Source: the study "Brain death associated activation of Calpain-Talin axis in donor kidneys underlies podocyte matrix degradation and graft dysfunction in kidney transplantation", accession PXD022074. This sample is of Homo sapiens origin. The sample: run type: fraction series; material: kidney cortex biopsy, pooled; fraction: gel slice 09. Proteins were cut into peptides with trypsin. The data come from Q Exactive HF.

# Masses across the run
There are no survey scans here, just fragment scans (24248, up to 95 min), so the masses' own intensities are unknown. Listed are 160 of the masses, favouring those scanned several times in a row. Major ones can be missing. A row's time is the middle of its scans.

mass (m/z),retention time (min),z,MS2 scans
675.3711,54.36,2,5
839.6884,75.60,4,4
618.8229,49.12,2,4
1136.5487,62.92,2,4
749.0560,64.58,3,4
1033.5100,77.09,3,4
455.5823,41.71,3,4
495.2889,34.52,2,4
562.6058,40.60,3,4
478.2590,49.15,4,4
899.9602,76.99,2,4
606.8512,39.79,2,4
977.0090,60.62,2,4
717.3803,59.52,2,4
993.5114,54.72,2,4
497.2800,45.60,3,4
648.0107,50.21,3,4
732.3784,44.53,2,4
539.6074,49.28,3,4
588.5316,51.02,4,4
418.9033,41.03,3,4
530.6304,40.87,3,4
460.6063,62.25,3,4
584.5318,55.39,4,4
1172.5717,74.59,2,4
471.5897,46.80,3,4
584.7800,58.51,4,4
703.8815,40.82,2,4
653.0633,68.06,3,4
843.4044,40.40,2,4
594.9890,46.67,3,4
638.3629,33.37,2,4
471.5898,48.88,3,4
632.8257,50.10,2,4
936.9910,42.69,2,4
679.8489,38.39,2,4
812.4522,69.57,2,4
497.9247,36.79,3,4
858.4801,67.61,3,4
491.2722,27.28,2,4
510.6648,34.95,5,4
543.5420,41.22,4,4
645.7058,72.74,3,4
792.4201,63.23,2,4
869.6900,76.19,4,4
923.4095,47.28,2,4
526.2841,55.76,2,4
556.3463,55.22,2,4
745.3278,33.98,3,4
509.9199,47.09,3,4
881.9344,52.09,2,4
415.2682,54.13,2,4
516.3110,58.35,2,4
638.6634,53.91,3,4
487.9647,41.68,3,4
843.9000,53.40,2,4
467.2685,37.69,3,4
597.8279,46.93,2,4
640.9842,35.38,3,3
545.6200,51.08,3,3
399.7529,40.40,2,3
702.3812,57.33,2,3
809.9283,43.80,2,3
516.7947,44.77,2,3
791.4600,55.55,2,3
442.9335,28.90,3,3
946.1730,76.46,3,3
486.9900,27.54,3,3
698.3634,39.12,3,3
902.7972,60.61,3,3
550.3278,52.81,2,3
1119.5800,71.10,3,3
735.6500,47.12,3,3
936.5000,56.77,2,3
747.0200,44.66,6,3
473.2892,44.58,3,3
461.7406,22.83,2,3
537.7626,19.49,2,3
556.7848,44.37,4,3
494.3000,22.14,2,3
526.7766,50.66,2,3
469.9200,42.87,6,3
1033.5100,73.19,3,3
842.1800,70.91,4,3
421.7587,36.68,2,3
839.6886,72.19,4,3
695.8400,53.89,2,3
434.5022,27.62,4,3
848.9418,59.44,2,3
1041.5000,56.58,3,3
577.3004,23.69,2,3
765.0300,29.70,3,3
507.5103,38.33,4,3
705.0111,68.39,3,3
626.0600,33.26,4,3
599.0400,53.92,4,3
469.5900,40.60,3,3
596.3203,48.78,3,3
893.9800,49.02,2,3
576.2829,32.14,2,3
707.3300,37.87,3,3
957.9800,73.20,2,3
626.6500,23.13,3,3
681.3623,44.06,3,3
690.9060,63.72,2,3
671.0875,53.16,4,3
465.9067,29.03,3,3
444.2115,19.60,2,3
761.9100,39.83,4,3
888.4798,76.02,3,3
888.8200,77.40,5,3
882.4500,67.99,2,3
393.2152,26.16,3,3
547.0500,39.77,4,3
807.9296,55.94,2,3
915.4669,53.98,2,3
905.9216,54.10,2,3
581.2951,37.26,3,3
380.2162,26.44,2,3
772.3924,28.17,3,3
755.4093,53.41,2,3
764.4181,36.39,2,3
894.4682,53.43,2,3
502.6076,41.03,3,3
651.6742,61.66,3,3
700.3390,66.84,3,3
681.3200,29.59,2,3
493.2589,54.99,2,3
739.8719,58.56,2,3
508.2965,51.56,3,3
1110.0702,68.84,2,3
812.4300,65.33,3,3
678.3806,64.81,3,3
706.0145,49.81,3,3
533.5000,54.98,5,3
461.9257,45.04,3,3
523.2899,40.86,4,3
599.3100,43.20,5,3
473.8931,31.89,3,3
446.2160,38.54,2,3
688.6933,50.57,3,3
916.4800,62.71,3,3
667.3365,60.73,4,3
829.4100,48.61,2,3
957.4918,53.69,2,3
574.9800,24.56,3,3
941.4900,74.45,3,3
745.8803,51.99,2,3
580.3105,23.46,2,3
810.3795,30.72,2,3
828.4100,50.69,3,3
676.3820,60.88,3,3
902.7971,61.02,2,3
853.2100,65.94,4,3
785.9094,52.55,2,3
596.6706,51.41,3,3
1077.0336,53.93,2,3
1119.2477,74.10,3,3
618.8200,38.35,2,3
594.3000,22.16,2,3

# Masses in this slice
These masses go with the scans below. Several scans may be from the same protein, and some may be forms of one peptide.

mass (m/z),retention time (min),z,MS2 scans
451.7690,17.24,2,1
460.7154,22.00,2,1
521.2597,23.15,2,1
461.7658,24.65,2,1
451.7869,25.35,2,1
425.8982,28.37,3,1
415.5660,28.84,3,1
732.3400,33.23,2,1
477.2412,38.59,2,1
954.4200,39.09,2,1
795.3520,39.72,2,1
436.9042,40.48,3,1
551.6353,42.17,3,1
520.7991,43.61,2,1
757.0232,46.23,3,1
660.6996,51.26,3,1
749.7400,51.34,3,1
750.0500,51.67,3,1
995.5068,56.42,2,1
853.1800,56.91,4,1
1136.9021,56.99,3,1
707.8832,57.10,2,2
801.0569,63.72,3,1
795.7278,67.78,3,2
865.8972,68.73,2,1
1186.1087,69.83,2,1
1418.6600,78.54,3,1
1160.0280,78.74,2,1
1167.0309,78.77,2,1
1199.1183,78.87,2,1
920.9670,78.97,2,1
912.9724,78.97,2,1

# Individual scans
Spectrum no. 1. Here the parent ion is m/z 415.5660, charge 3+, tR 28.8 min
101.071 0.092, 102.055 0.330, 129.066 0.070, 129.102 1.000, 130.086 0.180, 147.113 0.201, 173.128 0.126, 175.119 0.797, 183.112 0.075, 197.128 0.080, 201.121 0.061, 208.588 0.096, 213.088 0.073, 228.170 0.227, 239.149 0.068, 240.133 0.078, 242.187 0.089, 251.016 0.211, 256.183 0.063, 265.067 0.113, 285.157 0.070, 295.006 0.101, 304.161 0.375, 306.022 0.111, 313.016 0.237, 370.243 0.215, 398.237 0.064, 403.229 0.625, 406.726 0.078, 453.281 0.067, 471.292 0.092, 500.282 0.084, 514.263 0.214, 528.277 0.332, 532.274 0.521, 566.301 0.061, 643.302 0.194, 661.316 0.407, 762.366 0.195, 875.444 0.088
Annotated peaks: y1+ (175.119) | y2+ (304.161) | y3+ (403.229) | y4+ (532.274) | y5+ (661.316) | y6+ (762.366) | y7+ (875.444) | y9++ (566.301) | b2+ (242.187) | b3+ (370.243) | y4-H2O+ (514.263) | y5-H2O+ (643.302) | int(KQIT) (471.292) | imm. Q (101.071) | imm. E (102.055)
Candidates, best first:
* IKQITEEVER [confident]
From: Mitofusin-2 (MFN2, O95140)

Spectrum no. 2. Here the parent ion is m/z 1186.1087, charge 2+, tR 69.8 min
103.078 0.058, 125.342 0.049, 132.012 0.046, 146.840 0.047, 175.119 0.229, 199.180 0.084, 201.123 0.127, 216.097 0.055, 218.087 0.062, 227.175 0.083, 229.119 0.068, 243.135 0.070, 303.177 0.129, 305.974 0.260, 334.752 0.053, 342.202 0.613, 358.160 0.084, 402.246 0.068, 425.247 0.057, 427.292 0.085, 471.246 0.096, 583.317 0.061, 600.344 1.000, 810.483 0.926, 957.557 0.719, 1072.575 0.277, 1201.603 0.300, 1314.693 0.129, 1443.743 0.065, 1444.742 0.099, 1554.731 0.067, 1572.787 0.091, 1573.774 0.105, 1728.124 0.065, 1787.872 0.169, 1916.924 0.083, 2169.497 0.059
Annotated peaks: y1+ (175.119) | y2+ (303.177) | y3+ (402.246) | y5+ (600.344) | y7+ (810.483) | y8+ (957.557) | y9+ (1072.575) | y11+ (1314.693) | y12+ (1443.743) | y13+ (1572.787) | y15+ (1787.872) | y16+ (1916.924) | b2+ (227.175) | b3+ (342.202) | y5-NH3+ (583.317) | a2+ (199.180) | int(TV) (201.123) | int(SQ) (216.097) | int(LD) (229.119) | int(IE) (243.135) | int(DIE) (358.160) | int(LDIE) (471.246) | y12+ M+1 (1444.742)
Candidates, best first:
* LLDIESQEELEDFPLPTVQR [confident]
From: Epidermal growth factor receptor kinase substrate 8-like protein 2 (EPS8L2, Q9H6S3)

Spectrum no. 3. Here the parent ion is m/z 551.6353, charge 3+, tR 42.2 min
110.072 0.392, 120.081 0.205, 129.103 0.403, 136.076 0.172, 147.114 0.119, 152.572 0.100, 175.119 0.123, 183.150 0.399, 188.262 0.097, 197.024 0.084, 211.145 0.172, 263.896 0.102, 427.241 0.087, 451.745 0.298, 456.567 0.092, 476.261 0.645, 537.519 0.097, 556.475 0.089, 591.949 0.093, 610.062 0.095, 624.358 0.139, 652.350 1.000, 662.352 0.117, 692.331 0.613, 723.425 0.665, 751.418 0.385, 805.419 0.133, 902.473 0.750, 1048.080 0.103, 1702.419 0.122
Annotated peaks: y1+ (175.119) | y4+ (476.261) | y6+ (692.331) | y7+ (805.419) | y8+ (902.473) | y8++ (451.745) | b4+ (427.241) | b6+ (652.350) | b7+ (751.418) | a6+ (624.358) | a7+ (723.425) | int(PL-CO) (183.150) | int(PL) (211.145) | imm. F (120.081)
Candidates, best first:
* NRVGPQVPLSEPGFR [confident]
From: Epidermal growth factor receptor kinase substrate 8-like protein 2 (EPS8L2, Q9H6S3)

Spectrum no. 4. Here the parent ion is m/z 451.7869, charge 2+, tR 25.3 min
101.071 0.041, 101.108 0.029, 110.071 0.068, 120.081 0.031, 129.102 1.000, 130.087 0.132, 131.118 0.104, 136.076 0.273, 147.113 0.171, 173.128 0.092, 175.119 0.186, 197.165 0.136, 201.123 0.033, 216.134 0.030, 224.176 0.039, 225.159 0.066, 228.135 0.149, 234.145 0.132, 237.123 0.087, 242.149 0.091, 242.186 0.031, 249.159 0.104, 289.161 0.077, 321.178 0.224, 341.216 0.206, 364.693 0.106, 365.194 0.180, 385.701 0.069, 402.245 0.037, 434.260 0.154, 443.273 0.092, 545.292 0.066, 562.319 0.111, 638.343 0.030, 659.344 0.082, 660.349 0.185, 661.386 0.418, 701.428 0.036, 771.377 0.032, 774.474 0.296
Annotated peaks: y1+ (147.113) | y2+ (234.145) | y3+ (321.178) | y4+ (434.260) | y5+ (562.319) | y6+ (661.386) | y7+ (774.474) | b2+ (242.186) | y1-H2O+ (129.102) | y1-NH3+ (130.087) | y2-H2O+ (216.134) | y5-NH3+ (545.292) | b2-H2O+ (224.176) | b2-NH3+ (225.159) | a1+ (101.108) | precursor-NH3++ (443.273) | int(LVQ) (341.216) | imm. Q (101.071)
Candidates, best first:
* KLVQLSSK [confident]
From: Epidermal growth factor receptor kinase substrate 8-like protein 2 (EPS8L2, Q9H6S3)

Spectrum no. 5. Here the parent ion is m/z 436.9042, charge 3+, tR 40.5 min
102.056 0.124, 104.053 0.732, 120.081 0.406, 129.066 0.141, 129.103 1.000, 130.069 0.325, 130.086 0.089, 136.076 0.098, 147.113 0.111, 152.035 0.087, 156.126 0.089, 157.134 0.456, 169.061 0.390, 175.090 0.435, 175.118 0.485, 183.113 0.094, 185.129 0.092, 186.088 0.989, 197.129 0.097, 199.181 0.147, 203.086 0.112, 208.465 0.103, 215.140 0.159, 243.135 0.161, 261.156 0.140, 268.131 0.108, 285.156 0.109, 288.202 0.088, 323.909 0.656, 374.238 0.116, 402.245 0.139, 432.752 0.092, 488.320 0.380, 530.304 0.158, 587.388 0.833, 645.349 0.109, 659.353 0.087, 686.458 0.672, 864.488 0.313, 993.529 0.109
Annotated peaks: y1+ (147.113) | y2+ (261.156) | y3+ (374.238) | y8+ (864.488) | y8++ (432.752) | y9+ (993.529) | b2+ (203.086) | y1-H2O+ (129.103) | y1-NH3+ (130.086) | a2+ (175.090) | imm. E (102.056) | imm. M (104.053) | imm. F (120.081)
Candidates, best first:
* MAIESAGFKLNK [confident]
From: Calpain-1 catalytic subunit (CAPN1, P07384)
Apparently also in the isolation window: GQVVSLIR (2+, m/z 436.27): y1+ (175.118) | b2+ (186.088) | b3+ (285.156) | y2+ (288.202) | y4+ (488.320) | y5+ (587.388) | y6+ (686.458)

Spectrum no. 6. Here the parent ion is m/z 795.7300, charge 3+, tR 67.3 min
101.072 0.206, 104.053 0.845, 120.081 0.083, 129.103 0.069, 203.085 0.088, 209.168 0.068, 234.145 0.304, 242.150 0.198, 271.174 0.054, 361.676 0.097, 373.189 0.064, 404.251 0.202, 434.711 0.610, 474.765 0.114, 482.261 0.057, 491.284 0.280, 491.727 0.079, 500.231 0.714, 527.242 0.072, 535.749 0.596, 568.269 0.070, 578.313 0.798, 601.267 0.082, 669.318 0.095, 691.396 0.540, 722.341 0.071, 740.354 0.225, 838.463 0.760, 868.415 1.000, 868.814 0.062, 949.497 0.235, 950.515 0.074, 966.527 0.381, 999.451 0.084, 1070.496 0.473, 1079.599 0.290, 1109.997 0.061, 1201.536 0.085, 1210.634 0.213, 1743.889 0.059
Annotated peaks: y2+ (234.145) | y5+ (578.313) | y6+ (691.396) | b10+ (1070.496) | y1-H2O+ (129.103) | int(LMQ) (373.189) | imm. Q (101.072) | imm. M (104.053)
Candidates, best first:
* ESQPEMSPALHLMQNLDTKSK with an M+1 precursor [unlikely]
From: Beta/gamma crystallin domain-containing protein 1 (CRYBG1, Q9Y4K1), if the peptide is right

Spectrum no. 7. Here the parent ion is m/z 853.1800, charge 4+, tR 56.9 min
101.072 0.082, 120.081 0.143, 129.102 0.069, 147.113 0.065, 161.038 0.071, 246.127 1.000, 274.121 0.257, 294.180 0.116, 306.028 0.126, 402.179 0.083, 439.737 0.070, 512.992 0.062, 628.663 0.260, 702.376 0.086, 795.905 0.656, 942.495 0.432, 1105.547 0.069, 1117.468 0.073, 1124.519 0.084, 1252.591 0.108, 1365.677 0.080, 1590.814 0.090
Annotated peaks: y1+ (147.113) | y7+ (702.376) | y13+ (1365.677) | y15+ (1590.814) | y15++ (795.905) | y18++ (942.495) | y18+++ (628.663) | b2+ (274.121) | b3+ (402.179) | y1-H2O+ (129.102) | a2+ (246.127) | int(PPV) (294.180) | imm. Q (101.072) | imm. F (120.081)
Candidates, best first:
* C(cam)LQSGTLFRDEAFPPVPQSLGYKDLGPNSSK with an M+1 precursor [possible]
From: Calpain-1 catalytic subunit (CAPN1, P07384), if the peptide is right

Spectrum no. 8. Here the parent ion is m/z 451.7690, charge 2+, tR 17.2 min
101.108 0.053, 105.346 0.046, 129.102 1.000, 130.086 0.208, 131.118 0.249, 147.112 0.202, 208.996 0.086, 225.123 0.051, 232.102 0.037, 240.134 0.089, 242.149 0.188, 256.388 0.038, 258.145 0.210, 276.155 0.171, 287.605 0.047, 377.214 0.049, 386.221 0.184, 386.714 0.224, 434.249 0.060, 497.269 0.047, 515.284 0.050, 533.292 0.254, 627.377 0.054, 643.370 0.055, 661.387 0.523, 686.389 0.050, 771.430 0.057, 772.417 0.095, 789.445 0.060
Annotated peaks: y1+ (147.112) | y2+ (276.155) | y4+ (533.292) | y5+ (661.387) | y6+ (789.445) | b2+ (242.149) | b5+ (627.377) | y1-H2O+ (129.102) | y1-NH3+ (130.086) | y2-H2O+ (258.145) | y4-H2O+ (515.284) | y5-H2O+ (643.370) | y6-H2O+ (771.430) | y6-NH3+ (772.417) | y6-H2O++ (386.221) | y6-NH3++ (386.714) | b2-NH3+ (225.123) | imm. K (101.108)
Candidates, best first:
* IQKKEEK [confident]
From: Interleukin enhancer-binding factor 3 (ILF3, Q12906)

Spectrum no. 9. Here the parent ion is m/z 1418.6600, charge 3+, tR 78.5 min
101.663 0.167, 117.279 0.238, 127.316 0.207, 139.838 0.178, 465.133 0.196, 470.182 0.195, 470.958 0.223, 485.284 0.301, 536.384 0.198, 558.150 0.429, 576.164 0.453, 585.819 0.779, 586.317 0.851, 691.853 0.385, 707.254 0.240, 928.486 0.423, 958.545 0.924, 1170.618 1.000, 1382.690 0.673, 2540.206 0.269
Annotated peaks: y4+ (485.284) | y8+ (958.545) | y10+ (1170.618) | y10++ (585.819) | y12+ (1382.690) | y12++ (691.853) | b6+ (707.254) | b5-H2O+ (576.164) | y10++ M+1 (586.317)
Candidates, best first:
* EM(ox)DSDIETMQQTIEDLEVASDPLYVPDPDPTKFPVNR with an M+3 precursor [possible]
From: DCC-interacting protein 13-alpha (APPL1, Q9UKG1), if the peptide is right

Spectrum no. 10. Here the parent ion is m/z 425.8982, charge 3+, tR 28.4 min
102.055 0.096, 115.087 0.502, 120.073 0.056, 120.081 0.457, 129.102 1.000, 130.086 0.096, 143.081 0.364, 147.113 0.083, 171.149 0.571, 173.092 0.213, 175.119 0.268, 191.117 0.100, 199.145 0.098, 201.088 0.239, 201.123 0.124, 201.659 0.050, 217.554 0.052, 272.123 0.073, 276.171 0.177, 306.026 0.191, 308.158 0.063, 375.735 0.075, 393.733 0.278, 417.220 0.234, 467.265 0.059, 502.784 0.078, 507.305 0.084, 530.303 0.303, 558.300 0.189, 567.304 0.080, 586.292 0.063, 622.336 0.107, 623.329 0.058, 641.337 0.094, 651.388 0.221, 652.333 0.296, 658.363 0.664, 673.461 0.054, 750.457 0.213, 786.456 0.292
Annotated peaks: y1+ (175.119) | y3+ (417.220) | y4+ (530.303) | y5+ (658.363) | y6+ (786.456) | y6++ (393.733) | y7++ (467.265) | y8++ (502.784) | y9++ (567.304) | b2+ (143.081) | b3+ (272.123) | y5-NH3+ (641.337) | y9-H2O++ (558.300) | a2+ (115.087) | int(AE-CO) (173.092) | int(AE) (201.088) | int(FK) (276.171) | imm. E (102.055) | imm. F (120.081)
Candidates, best first:
* AAEAFKQLNQR [confident]
From: Epidermal growth factor receptor kinase substrate 8-like protein 2 (EPS8L2, Q9H6S3)

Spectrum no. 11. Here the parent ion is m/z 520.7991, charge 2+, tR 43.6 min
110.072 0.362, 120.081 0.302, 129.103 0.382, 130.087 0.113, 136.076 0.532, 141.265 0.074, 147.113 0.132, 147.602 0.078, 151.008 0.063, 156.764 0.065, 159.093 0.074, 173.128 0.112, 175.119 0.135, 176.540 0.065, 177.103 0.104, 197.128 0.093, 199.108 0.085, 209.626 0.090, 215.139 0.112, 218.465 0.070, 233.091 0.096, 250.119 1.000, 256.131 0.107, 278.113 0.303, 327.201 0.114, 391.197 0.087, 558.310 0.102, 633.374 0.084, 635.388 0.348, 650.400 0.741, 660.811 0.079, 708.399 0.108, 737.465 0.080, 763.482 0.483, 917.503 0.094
Annotated peaks: y1+ (147.113) | y5+ (650.400) | y6+ (763.482) | b2+ (278.113) | b3+ (391.197) | y1-H2O+ (129.103) | y1-NH3+ (130.087) | y5-NH3+ (633.374) | a2+ (250.119) | imm. F (120.081) | imm. Y (136.076)
Candidates, best first:
* NYLSIFRK [possible]
From: Calpain-1 catalytic subunit (CAPN1, P07384), if the peptide is right

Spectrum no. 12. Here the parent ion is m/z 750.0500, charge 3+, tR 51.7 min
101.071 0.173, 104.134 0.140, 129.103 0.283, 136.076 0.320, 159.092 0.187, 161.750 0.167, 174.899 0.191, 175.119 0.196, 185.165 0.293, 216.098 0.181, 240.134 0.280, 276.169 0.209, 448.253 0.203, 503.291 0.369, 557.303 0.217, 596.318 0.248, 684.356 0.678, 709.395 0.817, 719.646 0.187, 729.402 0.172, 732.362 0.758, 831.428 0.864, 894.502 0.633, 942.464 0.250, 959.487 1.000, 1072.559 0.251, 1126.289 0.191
Annotated peaks: y1+ (175.119) | y4+ (503.291) | y6+ (732.362) | y7+ (831.428) | y8+ (959.487) | y9+ (1072.559) | b4+ (557.303) | y8-NH3+ (942.464) | b2-H2O+ (240.134) | int(QS) (216.098) | imm. Q (101.071) | imm. W (159.092)
Candidates, best first:
* EKIWTQEM(ox)LLQVNDQSLR with an M+1 precursor [likely]
* EKIWTQ(deam)EM(ox)LLQVNDQSLR [unlikely]
The extra dalton could be deamidation or an isotope peak.
From: Epidermal growth factor receptor kinase substrate 8-like protein 2 (EPS8L2, Q9H6S3)

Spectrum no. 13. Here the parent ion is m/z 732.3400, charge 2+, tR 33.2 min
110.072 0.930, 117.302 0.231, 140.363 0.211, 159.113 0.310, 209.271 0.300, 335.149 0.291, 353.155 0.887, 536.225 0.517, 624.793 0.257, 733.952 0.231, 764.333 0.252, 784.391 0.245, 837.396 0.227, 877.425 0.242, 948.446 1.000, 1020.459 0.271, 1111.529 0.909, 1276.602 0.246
Annotated peaks: y2+ (335.149) | y4+ (536.225) | y6+ (764.333) | y7+ (877.425) | y8+ (948.446) | y9+ (1111.529) | y10++ (624.793) | b3+ (353.155) | imm. H (110.072)
Candidates, best first:
* SQHYALLDNSC(cam)R [confident]
From: Vacuolar protein sorting-associated protein 52 homolog (VPS52, Q8N1B4)

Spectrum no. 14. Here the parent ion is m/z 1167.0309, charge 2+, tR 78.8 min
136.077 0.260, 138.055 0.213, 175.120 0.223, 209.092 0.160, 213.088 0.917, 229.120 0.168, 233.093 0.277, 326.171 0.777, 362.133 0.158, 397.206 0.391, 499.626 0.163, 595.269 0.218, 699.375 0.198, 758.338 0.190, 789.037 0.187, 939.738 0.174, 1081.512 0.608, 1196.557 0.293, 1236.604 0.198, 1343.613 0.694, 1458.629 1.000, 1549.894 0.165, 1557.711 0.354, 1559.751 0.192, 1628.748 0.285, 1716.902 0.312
Annotated peaks: y1+ (175.120) | y8+ (1081.512) | y9+ (1196.557) | y10+ (1343.613) | y11+ (1458.629) | y12+ (1557.711) | y13+ (1628.748) | b2-H2O+ (233.093) | b3-H2O+ (362.133) | b7-H2O+ (758.338) | int(PD) (213.088) | int(PDL) (326.171) | int(PDLA) (397.206) | imm. Y (136.077)
Candidates, best first:
* YSEPDLAVDFDNFVC(pam)C(cam)LVR [unlikely]
From: Calpain-1 catalytic subunit (CAPN1, P07384), if the peptide is right

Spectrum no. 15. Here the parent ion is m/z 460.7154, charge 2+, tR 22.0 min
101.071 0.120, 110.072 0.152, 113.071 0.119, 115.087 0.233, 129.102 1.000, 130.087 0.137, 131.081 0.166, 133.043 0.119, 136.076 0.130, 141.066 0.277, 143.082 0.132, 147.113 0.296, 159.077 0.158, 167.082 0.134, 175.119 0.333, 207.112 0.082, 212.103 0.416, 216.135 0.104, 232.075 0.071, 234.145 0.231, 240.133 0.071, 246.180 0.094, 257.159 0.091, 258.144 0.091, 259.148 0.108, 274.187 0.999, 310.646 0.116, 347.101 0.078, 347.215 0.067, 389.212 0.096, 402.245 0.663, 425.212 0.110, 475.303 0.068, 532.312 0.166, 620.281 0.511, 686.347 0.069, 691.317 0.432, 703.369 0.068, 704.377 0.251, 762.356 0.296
Annotated peaks: y1+ (175.119) | y2+ (274.187) | y3+ (389.212) | y5+ (620.281) | y5++ (310.646) | y6+ (691.317) | y7+ (762.356) | b2+ (159.077) | y2-NH3+ (257.159) | b2-H2O+ (141.066) | b3-H2O+ (212.103) | a2+ (131.081) | int(AA-CO) (115.087) | int(AA) (143.082) | int(AC(cam)) (232.075) | int(C(cam)AD) (347.101) | imm. C(cam) (133.043)
Candidates, best first:
* GTAAC(cam)ADVR [confident]
From: Vacuolar protein sorting-associated protein 52 homolog (VPS52, Q8N1B4)

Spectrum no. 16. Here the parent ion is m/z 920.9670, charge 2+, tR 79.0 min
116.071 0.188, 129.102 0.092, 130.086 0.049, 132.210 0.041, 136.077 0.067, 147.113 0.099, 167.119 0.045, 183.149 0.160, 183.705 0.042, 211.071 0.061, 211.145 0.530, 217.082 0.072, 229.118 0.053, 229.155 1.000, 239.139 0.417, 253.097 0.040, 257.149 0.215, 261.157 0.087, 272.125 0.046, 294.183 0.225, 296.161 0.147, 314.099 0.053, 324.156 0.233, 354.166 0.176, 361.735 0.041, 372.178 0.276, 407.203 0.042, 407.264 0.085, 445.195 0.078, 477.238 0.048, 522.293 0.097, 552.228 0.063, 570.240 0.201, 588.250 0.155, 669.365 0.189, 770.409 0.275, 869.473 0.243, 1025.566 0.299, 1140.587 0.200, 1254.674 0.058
Annotated peaks: y1+ (147.113) | y2+ (294.183) | y3+ (407.264) | y4+ (522.293) | y5+ (669.365) | y6+ (770.409) | y7+ (869.473) | y9+ (1025.566) | y10+ (1140.587) | b2+ (257.149) | b3+ (372.178) | b5+ (588.250) | y1-H2O+ (129.102) | y1-NH3+ (130.086) | b2-H2O+ (239.139) | b3-H2O+ (354.166) | b5-H2O+ (570.240) | a1+ (116.071) | a2+ (229.155) | int(DT) (217.082) | int(LD) (229.118) | int(DGV) (272.125) | int(LDTD) (445.195) | int(TFDL) (477.238)
Candidates, best first:
* (ac)-TLDTDLDGVVTFDLFK [probable]
From: Calpain-1 catalytic subunit (CAPN1, P07384)

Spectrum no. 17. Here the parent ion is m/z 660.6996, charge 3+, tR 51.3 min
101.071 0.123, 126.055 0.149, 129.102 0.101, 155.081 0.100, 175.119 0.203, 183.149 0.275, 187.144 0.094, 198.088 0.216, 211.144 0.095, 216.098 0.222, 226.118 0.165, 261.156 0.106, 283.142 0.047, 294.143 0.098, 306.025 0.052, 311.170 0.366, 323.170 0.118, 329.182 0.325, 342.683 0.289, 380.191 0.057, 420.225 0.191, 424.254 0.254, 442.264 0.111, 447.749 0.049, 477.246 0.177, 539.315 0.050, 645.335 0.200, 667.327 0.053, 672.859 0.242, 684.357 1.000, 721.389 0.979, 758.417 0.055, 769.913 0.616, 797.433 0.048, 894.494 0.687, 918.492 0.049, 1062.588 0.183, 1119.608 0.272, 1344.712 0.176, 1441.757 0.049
Annotated peaks: y1+ (175.119) | y5+ (684.357) | y5++ (342.683) | y6+ (797.433) | y7+ (894.494) | y7++ (447.749) | y9+ (1062.588) | y10+ (1119.608) | y12+ (1344.712) | y12++ (672.859) | y13+ (1441.757) | y13++ (721.389) | y14++ (769.913) | b2+ (216.098) | b3+ (329.182) | b4+ (442.264) | b5+ (539.315) | b9+ (918.492) | y5-NH3+ (667.327) | b2-H2O+ (198.088) | b3-H2O+ (311.170) | b4-H2O+ (424.254) | a1+ (101.071) | int(GP) (155.081) | int(LP-CO) (183.149) | int(LP) (211.144) | int(PQ) (226.118) | int(PQG) (283.142) | int(PPQ) (323.170) | int(PPQG) (380.191) | int(PPPQ) (420.225) | int(PPPQG) (477.246)
Candidates, best first:
* QSILPPPQGPAPIPFQHR [confident]
From: Epidermal growth factor receptor kinase substrate 8-like protein 2 (EPS8L2, Q9H6S3)

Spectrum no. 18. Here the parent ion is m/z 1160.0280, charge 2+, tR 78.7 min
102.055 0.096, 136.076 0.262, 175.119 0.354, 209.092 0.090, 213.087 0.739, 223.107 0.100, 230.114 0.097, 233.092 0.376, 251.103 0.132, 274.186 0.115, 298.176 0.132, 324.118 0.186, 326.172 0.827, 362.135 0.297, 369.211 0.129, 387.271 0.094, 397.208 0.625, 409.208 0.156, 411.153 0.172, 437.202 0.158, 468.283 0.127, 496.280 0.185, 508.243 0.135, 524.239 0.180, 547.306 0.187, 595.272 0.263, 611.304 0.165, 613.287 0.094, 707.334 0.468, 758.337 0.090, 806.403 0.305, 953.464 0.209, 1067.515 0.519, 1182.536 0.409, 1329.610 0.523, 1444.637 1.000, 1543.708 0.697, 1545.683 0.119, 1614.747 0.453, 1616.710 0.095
Annotated peaks: y1+ (175.119) | y2+ (274.186) | y3+ (387.271) | y4+ (547.306) | y5+ (707.334) | y6+ (806.403) | y7+ (953.464) | y8+ (1067.515) | y9+ (1182.536) | y10+ (1329.610) | y11+ (1444.637) | y12+ (1543.708) | y13+ (1614.747) | b2+ (251.103) | b2-H2O+ (233.092) | b3-H2O+ (362.135) | b7-H2O+ (758.337) | a2+ (223.107) | int(PD) (213.087) | int(PDL) (326.172) | int(PDLA) (397.208) | int(PDLAV) (496.280) | int(PDLAVD) (611.304) | imm. E (102.055) | imm. Y (136.076)
Candidates, best first:
* YSEPDLAVDFDNFVC(cam)C(cam)LVR [confident]
From: Calpain-1 catalytic subunit (CAPN1, P07384)

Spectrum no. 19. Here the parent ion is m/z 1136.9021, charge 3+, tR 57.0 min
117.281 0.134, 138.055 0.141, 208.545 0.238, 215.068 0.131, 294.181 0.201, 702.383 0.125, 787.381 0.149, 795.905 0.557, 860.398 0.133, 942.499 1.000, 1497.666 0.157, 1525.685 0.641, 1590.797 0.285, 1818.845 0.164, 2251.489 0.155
Annotated peaks: y7+ (702.383) | y15+ (1590.797) | y15++ (795.905) | y18++ (942.499) | b13+ (1525.685) | b15++ (860.398) | b16+ (1818.845) | y15-NH3++ (787.381) | int(PPV) (294.181)
Candidates, best first:
* C(cam)LQSGTLFRDEAFPPVPQSLGYKDLGPNSSK [possible]
From: Calpain-1 catalytic subunit (CAPN1, P07384), if the peptide is right

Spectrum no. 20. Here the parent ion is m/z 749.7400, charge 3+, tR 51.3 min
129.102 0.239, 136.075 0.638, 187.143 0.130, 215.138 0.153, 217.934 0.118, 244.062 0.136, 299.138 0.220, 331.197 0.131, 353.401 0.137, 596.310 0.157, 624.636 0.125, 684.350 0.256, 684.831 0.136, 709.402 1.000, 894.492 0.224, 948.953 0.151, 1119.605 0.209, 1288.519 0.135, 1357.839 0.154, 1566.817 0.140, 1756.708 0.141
Compared with scan 17, this peptide measures about 267.12 Da heavier. Recurring here: scan 17's y5+, y7+ and y10+. Moved by the same mass: scan 17's b3+ to 596.310 (b5+ here), b4+ to 709.402 (b6+ here).
Annotated peaks: y5+ (684.350) | y7+ (894.492) | y10+ (1119.605) | b5+ (596.310) | b6+ (709.402)
Candidates, best first:
* (pyro)-QRQSILPPPQGPAPIPFQHR [probable]
From: Epidermal growth factor receptor kinase substrate 8-like protein 2 (EPS8L2, Q9H6S3)

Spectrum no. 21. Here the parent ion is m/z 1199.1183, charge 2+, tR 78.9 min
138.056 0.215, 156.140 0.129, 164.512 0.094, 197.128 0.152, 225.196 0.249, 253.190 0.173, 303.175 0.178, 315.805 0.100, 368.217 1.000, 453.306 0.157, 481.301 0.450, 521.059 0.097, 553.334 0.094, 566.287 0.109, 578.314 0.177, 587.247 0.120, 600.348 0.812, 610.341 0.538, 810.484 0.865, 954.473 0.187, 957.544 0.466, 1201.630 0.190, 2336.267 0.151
Relative to scan 2, this peptide measures about 26.02 Da heavier. Recurring here: scan 2's y2+, y5+, y7+ and y8+. Moved by the same mass: scan 2's b2+ to 253.190, b3+ to 368.217.
Annotated peaks: y2+ (303.175) | y5+ (600.348) | y7+ (810.484) | y8+ (957.544) | y10+ (1201.630) | b2+ (253.190) | b3+ (368.217) | b4+ (481.301) | b5+ (610.341) | b8+ (954.473) | a2+ (225.196) | a4+ (453.306)
Candidates, best first:
* (+26)-LLDIESQEELEDFPLPTVQR [probable]
From: Epidermal growth factor receptor kinase substrate 8-like protein 2 (EPS8L2, Q9H6S3)

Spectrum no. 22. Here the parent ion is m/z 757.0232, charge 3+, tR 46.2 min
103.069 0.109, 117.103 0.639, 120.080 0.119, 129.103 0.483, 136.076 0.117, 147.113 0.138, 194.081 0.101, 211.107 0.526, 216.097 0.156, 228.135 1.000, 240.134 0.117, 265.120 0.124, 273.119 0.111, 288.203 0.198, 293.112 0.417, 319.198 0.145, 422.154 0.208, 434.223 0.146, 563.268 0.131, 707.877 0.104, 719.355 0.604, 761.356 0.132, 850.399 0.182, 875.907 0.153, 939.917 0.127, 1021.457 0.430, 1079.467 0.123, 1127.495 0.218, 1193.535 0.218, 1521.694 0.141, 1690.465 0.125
Annotated peaks: y1+ (147.113) | y3+ (319.198) | y4+ (434.223) | y5+ (563.268) | y7+ (719.355) | y8+ (850.399) | y11+ (1193.535) | y14+ (1521.694) | y14++ (761.356) | y17++ (939.917) | y18++ (1021.457) | b2+ (228.135) | y1-H2O+ (129.103) | b2-NH3+ (211.107) | int(YE-CO) (265.120) | int(YE) (293.112) | int(YEE) (422.154) | imm. Y (136.076)
Candidates, best first:
* VQYEEVAEKDDLMGVEDTAK [confident]
From: Vacuolar protein sorting-associated protein 52 homolog (VPS52, Q8N1B4)

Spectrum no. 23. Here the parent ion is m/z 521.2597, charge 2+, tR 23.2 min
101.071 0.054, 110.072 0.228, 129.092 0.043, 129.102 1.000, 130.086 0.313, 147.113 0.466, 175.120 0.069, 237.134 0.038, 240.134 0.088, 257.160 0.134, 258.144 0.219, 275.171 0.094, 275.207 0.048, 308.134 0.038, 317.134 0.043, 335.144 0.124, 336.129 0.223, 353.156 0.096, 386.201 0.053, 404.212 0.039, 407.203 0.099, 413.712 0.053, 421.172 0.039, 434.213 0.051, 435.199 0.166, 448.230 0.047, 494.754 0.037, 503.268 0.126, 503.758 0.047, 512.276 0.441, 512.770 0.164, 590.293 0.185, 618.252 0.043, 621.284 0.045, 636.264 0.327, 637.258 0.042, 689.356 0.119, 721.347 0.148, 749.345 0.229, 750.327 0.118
Annotated peaks: y1+ (147.113) | y2+ (275.171) | y3+ (404.212) | y4+ (590.293) | y5+ (689.356) | y6++ (413.712) | b3+ (353.156) | y1-H2O+ (129.102) | y1-NH3+ (130.086) | y2-H2O+ (257.160) | y2-NH3+ (258.144) | y3-H2O+ (386.201) | y7-H2O++ (448.230) | b3-H2O+ (335.144) | b3-NH3+ (336.129) | b4-H2O+ (434.213) | b4-NH3+ (435.199) | b5-NH3+ (621.284) | b6-H2O+ (749.345) | b6-NH3+ (750.327) | a1+ (101.071) | int(HV) (237.134) | imm. H (110.072)
Candidates, best first:
* QSHVWEQK [confident]
From: Protein phosphatase Slingshot homolog 3 (SSH3, Q8TE77)

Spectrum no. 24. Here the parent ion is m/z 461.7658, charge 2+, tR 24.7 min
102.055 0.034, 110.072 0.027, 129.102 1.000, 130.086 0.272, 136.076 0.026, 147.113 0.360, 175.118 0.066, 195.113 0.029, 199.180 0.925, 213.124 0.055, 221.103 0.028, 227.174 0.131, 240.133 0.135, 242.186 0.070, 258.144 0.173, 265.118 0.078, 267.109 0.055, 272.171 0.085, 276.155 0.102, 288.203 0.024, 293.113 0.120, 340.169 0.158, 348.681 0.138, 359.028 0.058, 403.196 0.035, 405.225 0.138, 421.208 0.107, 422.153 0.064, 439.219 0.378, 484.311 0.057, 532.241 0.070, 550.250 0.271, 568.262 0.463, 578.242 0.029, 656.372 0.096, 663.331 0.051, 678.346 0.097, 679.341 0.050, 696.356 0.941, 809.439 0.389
Annotated peaks: y1+ (147.113) | y2+ (276.155) | y3+ (439.219) | y4+ (568.262) | y5+ (696.356) | y5++ (348.681) | y6+ (809.439) | y6++ (405.225) | b2+ (227.174) | b4+ (484.311) | y1-H2O+ (129.102) | y1-NH3+ (130.086) | y2-H2O+ (258.144) | y3-H2O+ (421.208) | y4-H2O+ (550.250) | y5-H2O+ (678.346) | y5-NH3++ (340.169) | a2+ (199.180) | int(LK) (242.186) | int(EY-CO) (265.118) | int(EY) (293.113) | int(EYE) (422.153) | imm. E (102.055) | imm. Y (136.076)
Candidates, best first:
* LLKEYEK [confident]
From: DCC-interacting protein 13-alpha (APPL1, Q9UKG1)

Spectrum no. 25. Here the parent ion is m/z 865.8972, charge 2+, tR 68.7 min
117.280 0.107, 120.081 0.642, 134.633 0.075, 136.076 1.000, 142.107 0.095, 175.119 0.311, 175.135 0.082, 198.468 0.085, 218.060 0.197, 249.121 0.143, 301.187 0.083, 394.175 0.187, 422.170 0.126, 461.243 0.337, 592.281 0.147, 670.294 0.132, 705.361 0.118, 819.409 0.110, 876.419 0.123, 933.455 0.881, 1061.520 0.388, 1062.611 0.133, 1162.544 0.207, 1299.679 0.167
Annotated peaks: y1+ (175.119) | y4+ (461.243) | y5+ (592.281) | y6+ (705.361) | y7+ (819.409) | y8+ (876.419) | y9+ (933.455) | y10+ (1061.520) | y11+ (1162.544) | b3+ (422.170) | b5+ (670.294) | a3+ (394.175) | int(FT) (249.121) | imm. F (120.081) | imm. Y (136.076)
Candidates, best first:
* (pyro)-QFYFTQGGNLMSQAR [probable]
From: DCC-interacting protein 13-alpha (APPL1, Q9UKG1)

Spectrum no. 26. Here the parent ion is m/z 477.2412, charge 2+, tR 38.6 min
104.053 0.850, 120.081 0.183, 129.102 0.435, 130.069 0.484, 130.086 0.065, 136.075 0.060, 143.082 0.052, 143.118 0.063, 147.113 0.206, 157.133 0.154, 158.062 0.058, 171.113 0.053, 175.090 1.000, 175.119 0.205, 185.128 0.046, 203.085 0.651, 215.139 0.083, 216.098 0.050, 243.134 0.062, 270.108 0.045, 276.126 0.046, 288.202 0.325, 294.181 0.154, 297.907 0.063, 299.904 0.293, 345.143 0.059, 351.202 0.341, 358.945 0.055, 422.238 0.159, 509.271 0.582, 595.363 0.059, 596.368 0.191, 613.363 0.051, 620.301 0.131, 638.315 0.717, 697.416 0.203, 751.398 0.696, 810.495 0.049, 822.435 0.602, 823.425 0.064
Compared with scan 5, this peptide measures about 355.22 Da lighter. Recurring here: scan 5's b2+ and y1+. Shifted by that mass: scan 5's y8+ to 509.271 (y5+ here), y9+ to 638.315 (y6+ here).
Annotated peaks: y1+ (147.113) | y2+ (294.181) | y3+ (351.202) | y4+ (422.238) | y5+ (509.271) | y6+ (638.315) | y7+ (751.398) | y8+ (822.435) | b2+ (203.085) | y1-H2O+ (129.102) | y1-NH3+ (130.086) | y6-H2O+ (620.301) | a2+ (175.090) | int(AI-CO) (157.133) | int(AI) (185.128) | int(IE-CO) (215.139) | int(SAG) (216.098) | int(IE) (243.134) | imm. M (104.053) | imm. F (120.081)
Candidates, best first:
* MAIESAGFK [confident]
From: Calpain-1 catalytic subunit (CAPN1, P07384)

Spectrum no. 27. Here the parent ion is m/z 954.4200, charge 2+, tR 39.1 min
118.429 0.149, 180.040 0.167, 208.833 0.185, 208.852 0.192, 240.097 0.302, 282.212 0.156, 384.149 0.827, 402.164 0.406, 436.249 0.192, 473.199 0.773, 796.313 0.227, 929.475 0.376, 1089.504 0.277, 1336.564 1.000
Annotated peaks: y10+ (929.475) | y11+ (1089.504) | y13+ (1336.564) | b4+ (402.164) | b5+ (473.199) | b2-H2O+ (240.097) | b4-H2O+ (384.149)
Candidates, best first:
* (ac)-SQSGAVSC(cam)C(cam)PGATNGSLGR [probable]
From: Epidermal growth factor receptor kinase substrate 8-like protein 2 (EPS8L2, Q9H6S3)

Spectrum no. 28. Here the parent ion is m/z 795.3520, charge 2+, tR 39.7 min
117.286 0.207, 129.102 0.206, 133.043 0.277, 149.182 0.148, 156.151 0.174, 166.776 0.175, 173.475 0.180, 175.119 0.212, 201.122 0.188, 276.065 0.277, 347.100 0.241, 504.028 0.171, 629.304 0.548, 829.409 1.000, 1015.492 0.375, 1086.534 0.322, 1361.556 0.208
Annotated peaks: y1+ (175.119) | y5+ (629.304) | y7+ (829.409) | y8+ (1015.492) | y9+ (1086.534) | a2+ (201.122) | int(C(cam)D) (276.065) | int(C(cam)DA) (347.100) | imm. C(cam) (133.043)
Candidates, best first:
* EVC(cam)DAWSLTHSER [probable]
From: Engulfment and cell motility protein 3 (ELMO3, Q96BJ8)

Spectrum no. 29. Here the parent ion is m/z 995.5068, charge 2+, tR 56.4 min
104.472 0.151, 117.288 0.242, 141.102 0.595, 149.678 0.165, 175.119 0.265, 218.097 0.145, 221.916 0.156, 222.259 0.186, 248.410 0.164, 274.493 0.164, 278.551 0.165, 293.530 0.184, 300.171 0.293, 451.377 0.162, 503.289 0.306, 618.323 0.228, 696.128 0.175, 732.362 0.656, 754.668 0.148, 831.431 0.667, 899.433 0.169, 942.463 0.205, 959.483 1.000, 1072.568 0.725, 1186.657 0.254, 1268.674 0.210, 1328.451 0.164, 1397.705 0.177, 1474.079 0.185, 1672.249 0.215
Annotated peaks: y1+ (175.119) | y4+ (503.289) | y5+ (618.323) | y6+ (732.362) | y7+ (831.431) | y8+ (959.483) | y9+ (1072.568) | b2+ (300.171) | y8-NH3+ (942.463)
Candidates, best first:
* IWTQEM(ox)LLQVNDQSLR [confident]
From: Epidermal growth factor receptor kinase substrate 8-like protein 2 (EPS8L2, Q9H6S3)

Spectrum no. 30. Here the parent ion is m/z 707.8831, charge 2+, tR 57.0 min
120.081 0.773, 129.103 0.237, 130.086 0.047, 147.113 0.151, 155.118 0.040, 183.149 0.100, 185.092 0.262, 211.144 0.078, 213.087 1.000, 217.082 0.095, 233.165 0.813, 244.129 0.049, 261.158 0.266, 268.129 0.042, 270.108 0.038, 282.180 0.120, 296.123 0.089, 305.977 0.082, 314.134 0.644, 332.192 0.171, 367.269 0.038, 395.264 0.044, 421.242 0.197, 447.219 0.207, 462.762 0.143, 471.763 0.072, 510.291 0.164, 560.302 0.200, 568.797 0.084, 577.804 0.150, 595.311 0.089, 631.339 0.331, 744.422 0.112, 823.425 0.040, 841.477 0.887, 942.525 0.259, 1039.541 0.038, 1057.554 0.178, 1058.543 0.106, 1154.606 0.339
Annotated peaks: y1+ (147.113) | y3+ (332.192) | y4+ (447.219) | y5+ (560.302) | y6+ (631.339) | y7+ (744.422) | y8+ (841.477) | y8++ (421.242) | y9+ (942.525) | y9++ (471.763) | y10+ (1057.554) | y11++ (577.804) | b2+ (261.158) | b11+ (1154.606) | y1-H2O+ (129.103) | y1-NH3+ (130.086) | y2-NH3+ (244.129) | y9-H2O++ (462.762) | y10-H2O+ (1039.541) | y11-H2O++ (568.797) | a2+ (233.165) | int(PL-CO) (183.149) | int(PD-CO) (185.092) | int(PL) (211.144) | int(PD) (213.087) | int(DT) (217.082) | int(PLA) (282.180) | int(PDT-H2O) (296.123) | int(PDT) (314.134) | int(PLAL) (395.264) | int(PLALD) (510.291) | int(PDTPLA) (595.311) | imm. F (120.081)
Candidates, best first:
* LFPDTPLALDANK [confident]
From: Interleukin enhancer-binding factor 3 (ILF3, Q12906)

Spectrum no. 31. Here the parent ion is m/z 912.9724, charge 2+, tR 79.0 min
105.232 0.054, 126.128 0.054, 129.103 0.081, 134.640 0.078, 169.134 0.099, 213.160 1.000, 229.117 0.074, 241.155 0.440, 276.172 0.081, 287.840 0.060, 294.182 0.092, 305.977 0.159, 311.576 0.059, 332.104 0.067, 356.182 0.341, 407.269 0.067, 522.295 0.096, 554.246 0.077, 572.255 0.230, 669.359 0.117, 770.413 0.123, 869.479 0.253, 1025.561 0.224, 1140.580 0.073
Compared with scan 16, this peptide measures about 15.99 Da lighter. Recurring here: scan 16's y2+, y3+, y4+, y5+, y6+, y7+, y9+ and y10+. Shifted by that mass: that scan's b2+ to 241.155, b3+ to 356.182, b5+ to 572.255.
Annotated peaks: y2+ (294.182) | y3+ (407.269) | y4+ (522.295) | y5+ (669.359) | y6+ (770.413) | y7+ (869.479) | y9+ (1025.561) | y10+ (1140.580) | b2+ (241.155) | b3+ (356.182) | b5+ (572.255) | y1-H2O+ (129.103) | y2-H2O+ (276.172) | b5-H2O+ (554.246) | a2+ (213.160) | int(LD) (229.117)
Candidates, best first:
* (+26)-TLDTDLDGVVTFDLFK [probable]
From: Calpain-1 catalytic subunit (CAPN1, P07384)

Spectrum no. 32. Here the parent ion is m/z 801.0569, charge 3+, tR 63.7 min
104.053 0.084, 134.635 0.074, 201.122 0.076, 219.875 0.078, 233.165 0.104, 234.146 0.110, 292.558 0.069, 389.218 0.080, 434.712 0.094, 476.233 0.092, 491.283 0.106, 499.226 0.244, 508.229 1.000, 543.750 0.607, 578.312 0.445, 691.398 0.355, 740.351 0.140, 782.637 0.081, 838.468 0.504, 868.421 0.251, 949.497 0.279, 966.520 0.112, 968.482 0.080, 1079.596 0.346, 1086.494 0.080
Annotated peaks: none
Candidates, best first: no peptide assigned

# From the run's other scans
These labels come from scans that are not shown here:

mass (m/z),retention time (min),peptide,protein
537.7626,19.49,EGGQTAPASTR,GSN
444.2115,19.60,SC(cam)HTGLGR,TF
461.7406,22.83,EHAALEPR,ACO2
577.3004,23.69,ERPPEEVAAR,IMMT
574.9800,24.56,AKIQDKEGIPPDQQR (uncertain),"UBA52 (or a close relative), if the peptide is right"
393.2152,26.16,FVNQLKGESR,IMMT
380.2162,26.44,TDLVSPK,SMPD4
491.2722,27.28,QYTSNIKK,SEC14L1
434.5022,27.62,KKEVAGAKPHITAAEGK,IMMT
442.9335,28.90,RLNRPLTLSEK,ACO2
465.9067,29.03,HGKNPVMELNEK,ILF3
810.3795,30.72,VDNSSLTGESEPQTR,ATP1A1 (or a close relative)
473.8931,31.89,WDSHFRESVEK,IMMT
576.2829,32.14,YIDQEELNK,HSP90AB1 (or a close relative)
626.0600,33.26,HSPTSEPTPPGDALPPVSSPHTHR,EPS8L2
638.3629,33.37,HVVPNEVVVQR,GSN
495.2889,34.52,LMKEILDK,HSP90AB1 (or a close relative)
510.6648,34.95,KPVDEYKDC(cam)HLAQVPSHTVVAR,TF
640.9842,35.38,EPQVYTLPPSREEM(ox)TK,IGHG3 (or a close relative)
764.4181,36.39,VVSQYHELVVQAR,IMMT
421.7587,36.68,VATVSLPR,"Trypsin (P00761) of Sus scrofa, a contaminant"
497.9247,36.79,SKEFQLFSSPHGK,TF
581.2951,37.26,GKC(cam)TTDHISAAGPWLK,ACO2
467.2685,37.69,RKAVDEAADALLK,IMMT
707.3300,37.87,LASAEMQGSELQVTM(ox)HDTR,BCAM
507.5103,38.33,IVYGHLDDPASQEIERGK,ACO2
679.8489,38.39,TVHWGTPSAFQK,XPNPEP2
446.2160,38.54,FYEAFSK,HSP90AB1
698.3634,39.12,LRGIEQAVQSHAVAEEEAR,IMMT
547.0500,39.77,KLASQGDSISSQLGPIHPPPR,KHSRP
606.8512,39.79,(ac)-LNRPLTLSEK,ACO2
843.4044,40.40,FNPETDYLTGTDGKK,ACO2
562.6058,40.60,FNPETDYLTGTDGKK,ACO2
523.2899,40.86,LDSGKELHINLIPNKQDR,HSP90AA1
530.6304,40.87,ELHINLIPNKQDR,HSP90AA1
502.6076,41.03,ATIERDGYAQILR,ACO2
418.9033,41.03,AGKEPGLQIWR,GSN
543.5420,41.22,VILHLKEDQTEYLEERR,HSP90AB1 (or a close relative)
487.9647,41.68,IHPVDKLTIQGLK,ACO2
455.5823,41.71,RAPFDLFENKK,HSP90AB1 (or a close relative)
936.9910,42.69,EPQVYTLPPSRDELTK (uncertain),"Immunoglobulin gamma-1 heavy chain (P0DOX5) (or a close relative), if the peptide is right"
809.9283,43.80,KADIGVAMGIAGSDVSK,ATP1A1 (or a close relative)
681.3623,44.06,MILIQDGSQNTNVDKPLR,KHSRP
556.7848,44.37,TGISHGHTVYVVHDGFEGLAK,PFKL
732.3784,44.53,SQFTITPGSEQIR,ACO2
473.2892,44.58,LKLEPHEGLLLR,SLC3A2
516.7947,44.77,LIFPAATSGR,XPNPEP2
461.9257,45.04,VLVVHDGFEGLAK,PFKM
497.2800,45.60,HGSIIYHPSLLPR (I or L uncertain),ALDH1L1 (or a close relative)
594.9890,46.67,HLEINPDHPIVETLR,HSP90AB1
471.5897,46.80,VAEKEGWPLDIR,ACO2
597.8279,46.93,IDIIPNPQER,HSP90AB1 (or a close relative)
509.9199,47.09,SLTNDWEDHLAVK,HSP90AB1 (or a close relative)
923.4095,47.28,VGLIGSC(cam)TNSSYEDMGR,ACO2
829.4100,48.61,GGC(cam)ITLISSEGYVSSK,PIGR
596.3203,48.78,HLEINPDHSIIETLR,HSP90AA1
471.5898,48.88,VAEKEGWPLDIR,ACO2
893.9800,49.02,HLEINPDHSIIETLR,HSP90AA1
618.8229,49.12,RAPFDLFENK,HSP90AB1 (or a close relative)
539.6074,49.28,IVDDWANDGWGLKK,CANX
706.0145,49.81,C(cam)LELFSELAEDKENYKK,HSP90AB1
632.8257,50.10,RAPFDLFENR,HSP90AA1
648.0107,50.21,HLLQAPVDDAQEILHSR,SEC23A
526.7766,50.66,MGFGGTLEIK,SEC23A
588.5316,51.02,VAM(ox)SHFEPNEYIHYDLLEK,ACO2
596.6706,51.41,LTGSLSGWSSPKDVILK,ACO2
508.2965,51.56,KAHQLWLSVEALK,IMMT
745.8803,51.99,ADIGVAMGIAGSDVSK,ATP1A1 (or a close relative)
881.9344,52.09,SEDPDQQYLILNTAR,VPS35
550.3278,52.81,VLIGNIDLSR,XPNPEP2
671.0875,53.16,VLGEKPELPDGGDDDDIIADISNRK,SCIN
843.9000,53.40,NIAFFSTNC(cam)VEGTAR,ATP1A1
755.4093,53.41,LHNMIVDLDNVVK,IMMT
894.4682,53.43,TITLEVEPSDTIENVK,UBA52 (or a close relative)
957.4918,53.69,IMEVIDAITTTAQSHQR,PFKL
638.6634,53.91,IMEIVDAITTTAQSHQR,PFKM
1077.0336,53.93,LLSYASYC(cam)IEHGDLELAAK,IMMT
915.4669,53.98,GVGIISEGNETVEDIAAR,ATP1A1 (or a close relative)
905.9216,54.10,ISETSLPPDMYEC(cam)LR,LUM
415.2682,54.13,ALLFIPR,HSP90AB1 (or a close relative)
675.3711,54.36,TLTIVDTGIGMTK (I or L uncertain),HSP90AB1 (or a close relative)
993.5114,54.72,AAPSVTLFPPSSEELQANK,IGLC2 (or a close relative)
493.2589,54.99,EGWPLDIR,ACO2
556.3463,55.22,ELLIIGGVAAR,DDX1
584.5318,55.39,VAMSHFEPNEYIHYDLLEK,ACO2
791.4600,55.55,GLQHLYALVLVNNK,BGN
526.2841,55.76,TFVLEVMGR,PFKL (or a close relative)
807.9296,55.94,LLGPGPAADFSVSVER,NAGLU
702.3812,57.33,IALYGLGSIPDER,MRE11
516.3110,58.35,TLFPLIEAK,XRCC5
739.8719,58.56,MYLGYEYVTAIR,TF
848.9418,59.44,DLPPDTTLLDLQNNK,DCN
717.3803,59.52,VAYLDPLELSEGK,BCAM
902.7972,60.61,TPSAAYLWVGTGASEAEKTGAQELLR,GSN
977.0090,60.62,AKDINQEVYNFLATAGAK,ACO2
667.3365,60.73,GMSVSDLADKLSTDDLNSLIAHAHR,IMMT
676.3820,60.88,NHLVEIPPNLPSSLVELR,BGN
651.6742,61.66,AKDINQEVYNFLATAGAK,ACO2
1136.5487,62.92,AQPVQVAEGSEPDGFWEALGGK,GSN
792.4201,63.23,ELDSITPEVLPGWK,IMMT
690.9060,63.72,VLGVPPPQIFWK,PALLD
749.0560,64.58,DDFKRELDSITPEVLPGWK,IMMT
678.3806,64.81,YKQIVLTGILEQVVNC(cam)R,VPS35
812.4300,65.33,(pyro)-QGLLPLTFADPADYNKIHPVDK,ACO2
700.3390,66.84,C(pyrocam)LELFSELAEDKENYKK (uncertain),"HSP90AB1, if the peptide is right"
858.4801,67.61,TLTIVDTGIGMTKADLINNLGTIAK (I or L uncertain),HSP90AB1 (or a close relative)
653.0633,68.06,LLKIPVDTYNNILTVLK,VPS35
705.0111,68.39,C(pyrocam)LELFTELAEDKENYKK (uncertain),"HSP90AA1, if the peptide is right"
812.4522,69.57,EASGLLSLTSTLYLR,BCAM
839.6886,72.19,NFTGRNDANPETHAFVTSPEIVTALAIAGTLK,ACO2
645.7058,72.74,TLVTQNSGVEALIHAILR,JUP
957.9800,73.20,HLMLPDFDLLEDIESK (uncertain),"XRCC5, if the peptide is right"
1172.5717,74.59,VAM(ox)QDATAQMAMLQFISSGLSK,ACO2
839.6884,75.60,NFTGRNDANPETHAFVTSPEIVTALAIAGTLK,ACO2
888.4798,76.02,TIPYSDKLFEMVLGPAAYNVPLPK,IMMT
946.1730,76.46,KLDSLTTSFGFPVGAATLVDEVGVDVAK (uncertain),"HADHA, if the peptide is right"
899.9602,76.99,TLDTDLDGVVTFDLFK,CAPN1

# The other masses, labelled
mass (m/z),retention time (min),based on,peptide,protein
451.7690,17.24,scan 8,IQKKEEK,ILF3
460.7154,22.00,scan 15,GTAAC(cam)ADVR,VPS52
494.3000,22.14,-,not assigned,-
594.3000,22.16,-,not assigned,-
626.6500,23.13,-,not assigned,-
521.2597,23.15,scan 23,QSHVWEQK,SSH3
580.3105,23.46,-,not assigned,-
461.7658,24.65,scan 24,LLKEYEK,APPL1
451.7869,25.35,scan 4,KLVQLSSK,EPS8L2
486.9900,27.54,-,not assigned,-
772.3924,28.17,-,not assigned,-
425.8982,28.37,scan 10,AAEAFKQLNQR,EPS8L2
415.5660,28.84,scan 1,IKQITEEVER,MFN2
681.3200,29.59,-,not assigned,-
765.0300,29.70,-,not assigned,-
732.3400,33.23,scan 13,SQHYALLDNSC(cam)R,VPS52
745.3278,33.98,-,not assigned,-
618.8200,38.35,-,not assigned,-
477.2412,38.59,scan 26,MAIESAGFK,CAPN1
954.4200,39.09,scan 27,(ac)-SQSGAVSC(cam)C(cam)PGATNGSLGR,EPS8L2
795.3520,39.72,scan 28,EVC(cam)DAWSLTHSER,ELMO3
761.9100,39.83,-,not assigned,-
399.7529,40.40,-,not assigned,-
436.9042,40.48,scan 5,MAIESAGFKLNK,CAPN1
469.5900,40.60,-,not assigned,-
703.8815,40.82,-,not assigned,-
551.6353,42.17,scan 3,NRVGPQVPLSEPGFR,EPS8L2
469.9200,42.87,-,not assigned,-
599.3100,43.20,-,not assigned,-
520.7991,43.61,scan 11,NYLSIFRK (uncertain),"CAPN1, if the peptide is right"
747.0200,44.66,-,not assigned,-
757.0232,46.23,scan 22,VQYEEVAEKDDLMGVEDTAK,VPS52
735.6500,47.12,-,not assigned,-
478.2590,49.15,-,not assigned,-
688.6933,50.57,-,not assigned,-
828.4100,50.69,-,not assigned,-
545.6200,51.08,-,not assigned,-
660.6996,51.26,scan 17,QSILPPPQGPAPIPFQHR,EPS8L2
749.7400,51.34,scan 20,(pyro)-QRQSILPPPQGPAPIPFQHR,EPS8L2
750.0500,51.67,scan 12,EKIWTQEM(ox)LLQVNDQSLR with an M+1 precursor (uncertain),EPS8L2
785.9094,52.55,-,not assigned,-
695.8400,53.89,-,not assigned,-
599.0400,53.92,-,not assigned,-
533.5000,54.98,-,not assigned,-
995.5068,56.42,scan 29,IWTQEM(ox)LLQVNDQSLR,EPS8L2
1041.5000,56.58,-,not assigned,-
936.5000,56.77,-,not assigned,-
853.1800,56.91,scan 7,C(cam)LQSGTLFRDEAFPPVPQSLGYKDLGPNSSK with an M+1 precursor (uncertain),"CAPN1, if the peptide is right"
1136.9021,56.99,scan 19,C(cam)LQSGTLFRDEAFPPVPQSLGYKDLGPNSSK (uncertain),"CAPN1, if the peptide is right"
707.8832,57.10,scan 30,LFPDTPLALDANK,ILF3
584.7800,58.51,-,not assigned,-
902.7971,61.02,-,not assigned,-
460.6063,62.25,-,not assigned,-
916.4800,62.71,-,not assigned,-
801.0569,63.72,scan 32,not assigned,-
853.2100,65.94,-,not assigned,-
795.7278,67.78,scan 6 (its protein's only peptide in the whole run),ESQPEMSPALHLMQNLDTKSK with an M+1 precursor (only a guess),"CRYBG1, if the peptide is right (rests on one peptide)"
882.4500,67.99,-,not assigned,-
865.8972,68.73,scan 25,(pyro)-QFYFTQGGNLMSQAR,APPL1
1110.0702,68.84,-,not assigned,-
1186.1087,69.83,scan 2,LLDIESQEELEDFPLPTVQR,EPS8L2
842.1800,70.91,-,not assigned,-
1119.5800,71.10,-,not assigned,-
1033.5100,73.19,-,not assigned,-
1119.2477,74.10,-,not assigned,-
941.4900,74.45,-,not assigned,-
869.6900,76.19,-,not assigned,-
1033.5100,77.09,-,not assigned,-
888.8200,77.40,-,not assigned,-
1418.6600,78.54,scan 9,EM(ox)DSDIETMQQTIEDLEVASDPLYVPDPDPTKFPVNR with an M+3 precursor (uncertain),"APPL1, if the peptide is right"
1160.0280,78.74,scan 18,YSEPDLAVDFDNFVC(cam)C(cam)LVR,CAPN1
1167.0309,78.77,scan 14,YSEPDLAVDFDNFVC(pam)C(cam)LVR (only a guess),"CAPN1, if the peptide is right"
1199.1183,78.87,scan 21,(+26)-LLDIESQEELEDFPLPTVQR,EPS8L2
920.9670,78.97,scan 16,(ac)-TLDTDLDGVVTFDLFK,CAPN1
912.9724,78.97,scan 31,(+26)-TLDTDLDGVVTFDLFK,CAPN1

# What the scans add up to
- Scans 2, 3, 4, 10, 12, 17, 20, 21, 27 and 29: 9 peptides of Epidermal growth factor receptor kinase substrate 8-like protein 2 (EPS8L2, Q9H6S3). These scans cover residues 2-20, 77-122, 194-213, 222-236 and 276-286 of its 715 residues.
- Scans 5, 16, 18, 26 and 31: 4 peptides of Calpain-1 catalytic subunit (CAPN1, P07384). These scans cover residues 642-653, 663-681 and 691-706 of its 714 residues. Scans 7, 11, 14 and 19 may belong here too.
- Scans 8 and 30: 2 peptides of Interleukin enhancer-binding factor 3 (ILF3, Q12906). These scans cover residues 390-396 and 588-600 of its 894 residues.
- Scans 13, 15 and 22: 3 peptides of Vacuolar protein sorting-associated protein 52 homolog (VPS52, Q8N1B4). These scans cover residues 216-224, 310-329 and 384-395 of its 723 residues.
- Scans 24 and 25: 2 peptides of DCC-interacting protein 13-alpha (APPL1, Q9UKG1). These scans cover residues 64-70 and 300-314 of its 709 residues. Scan 9 may belong here too.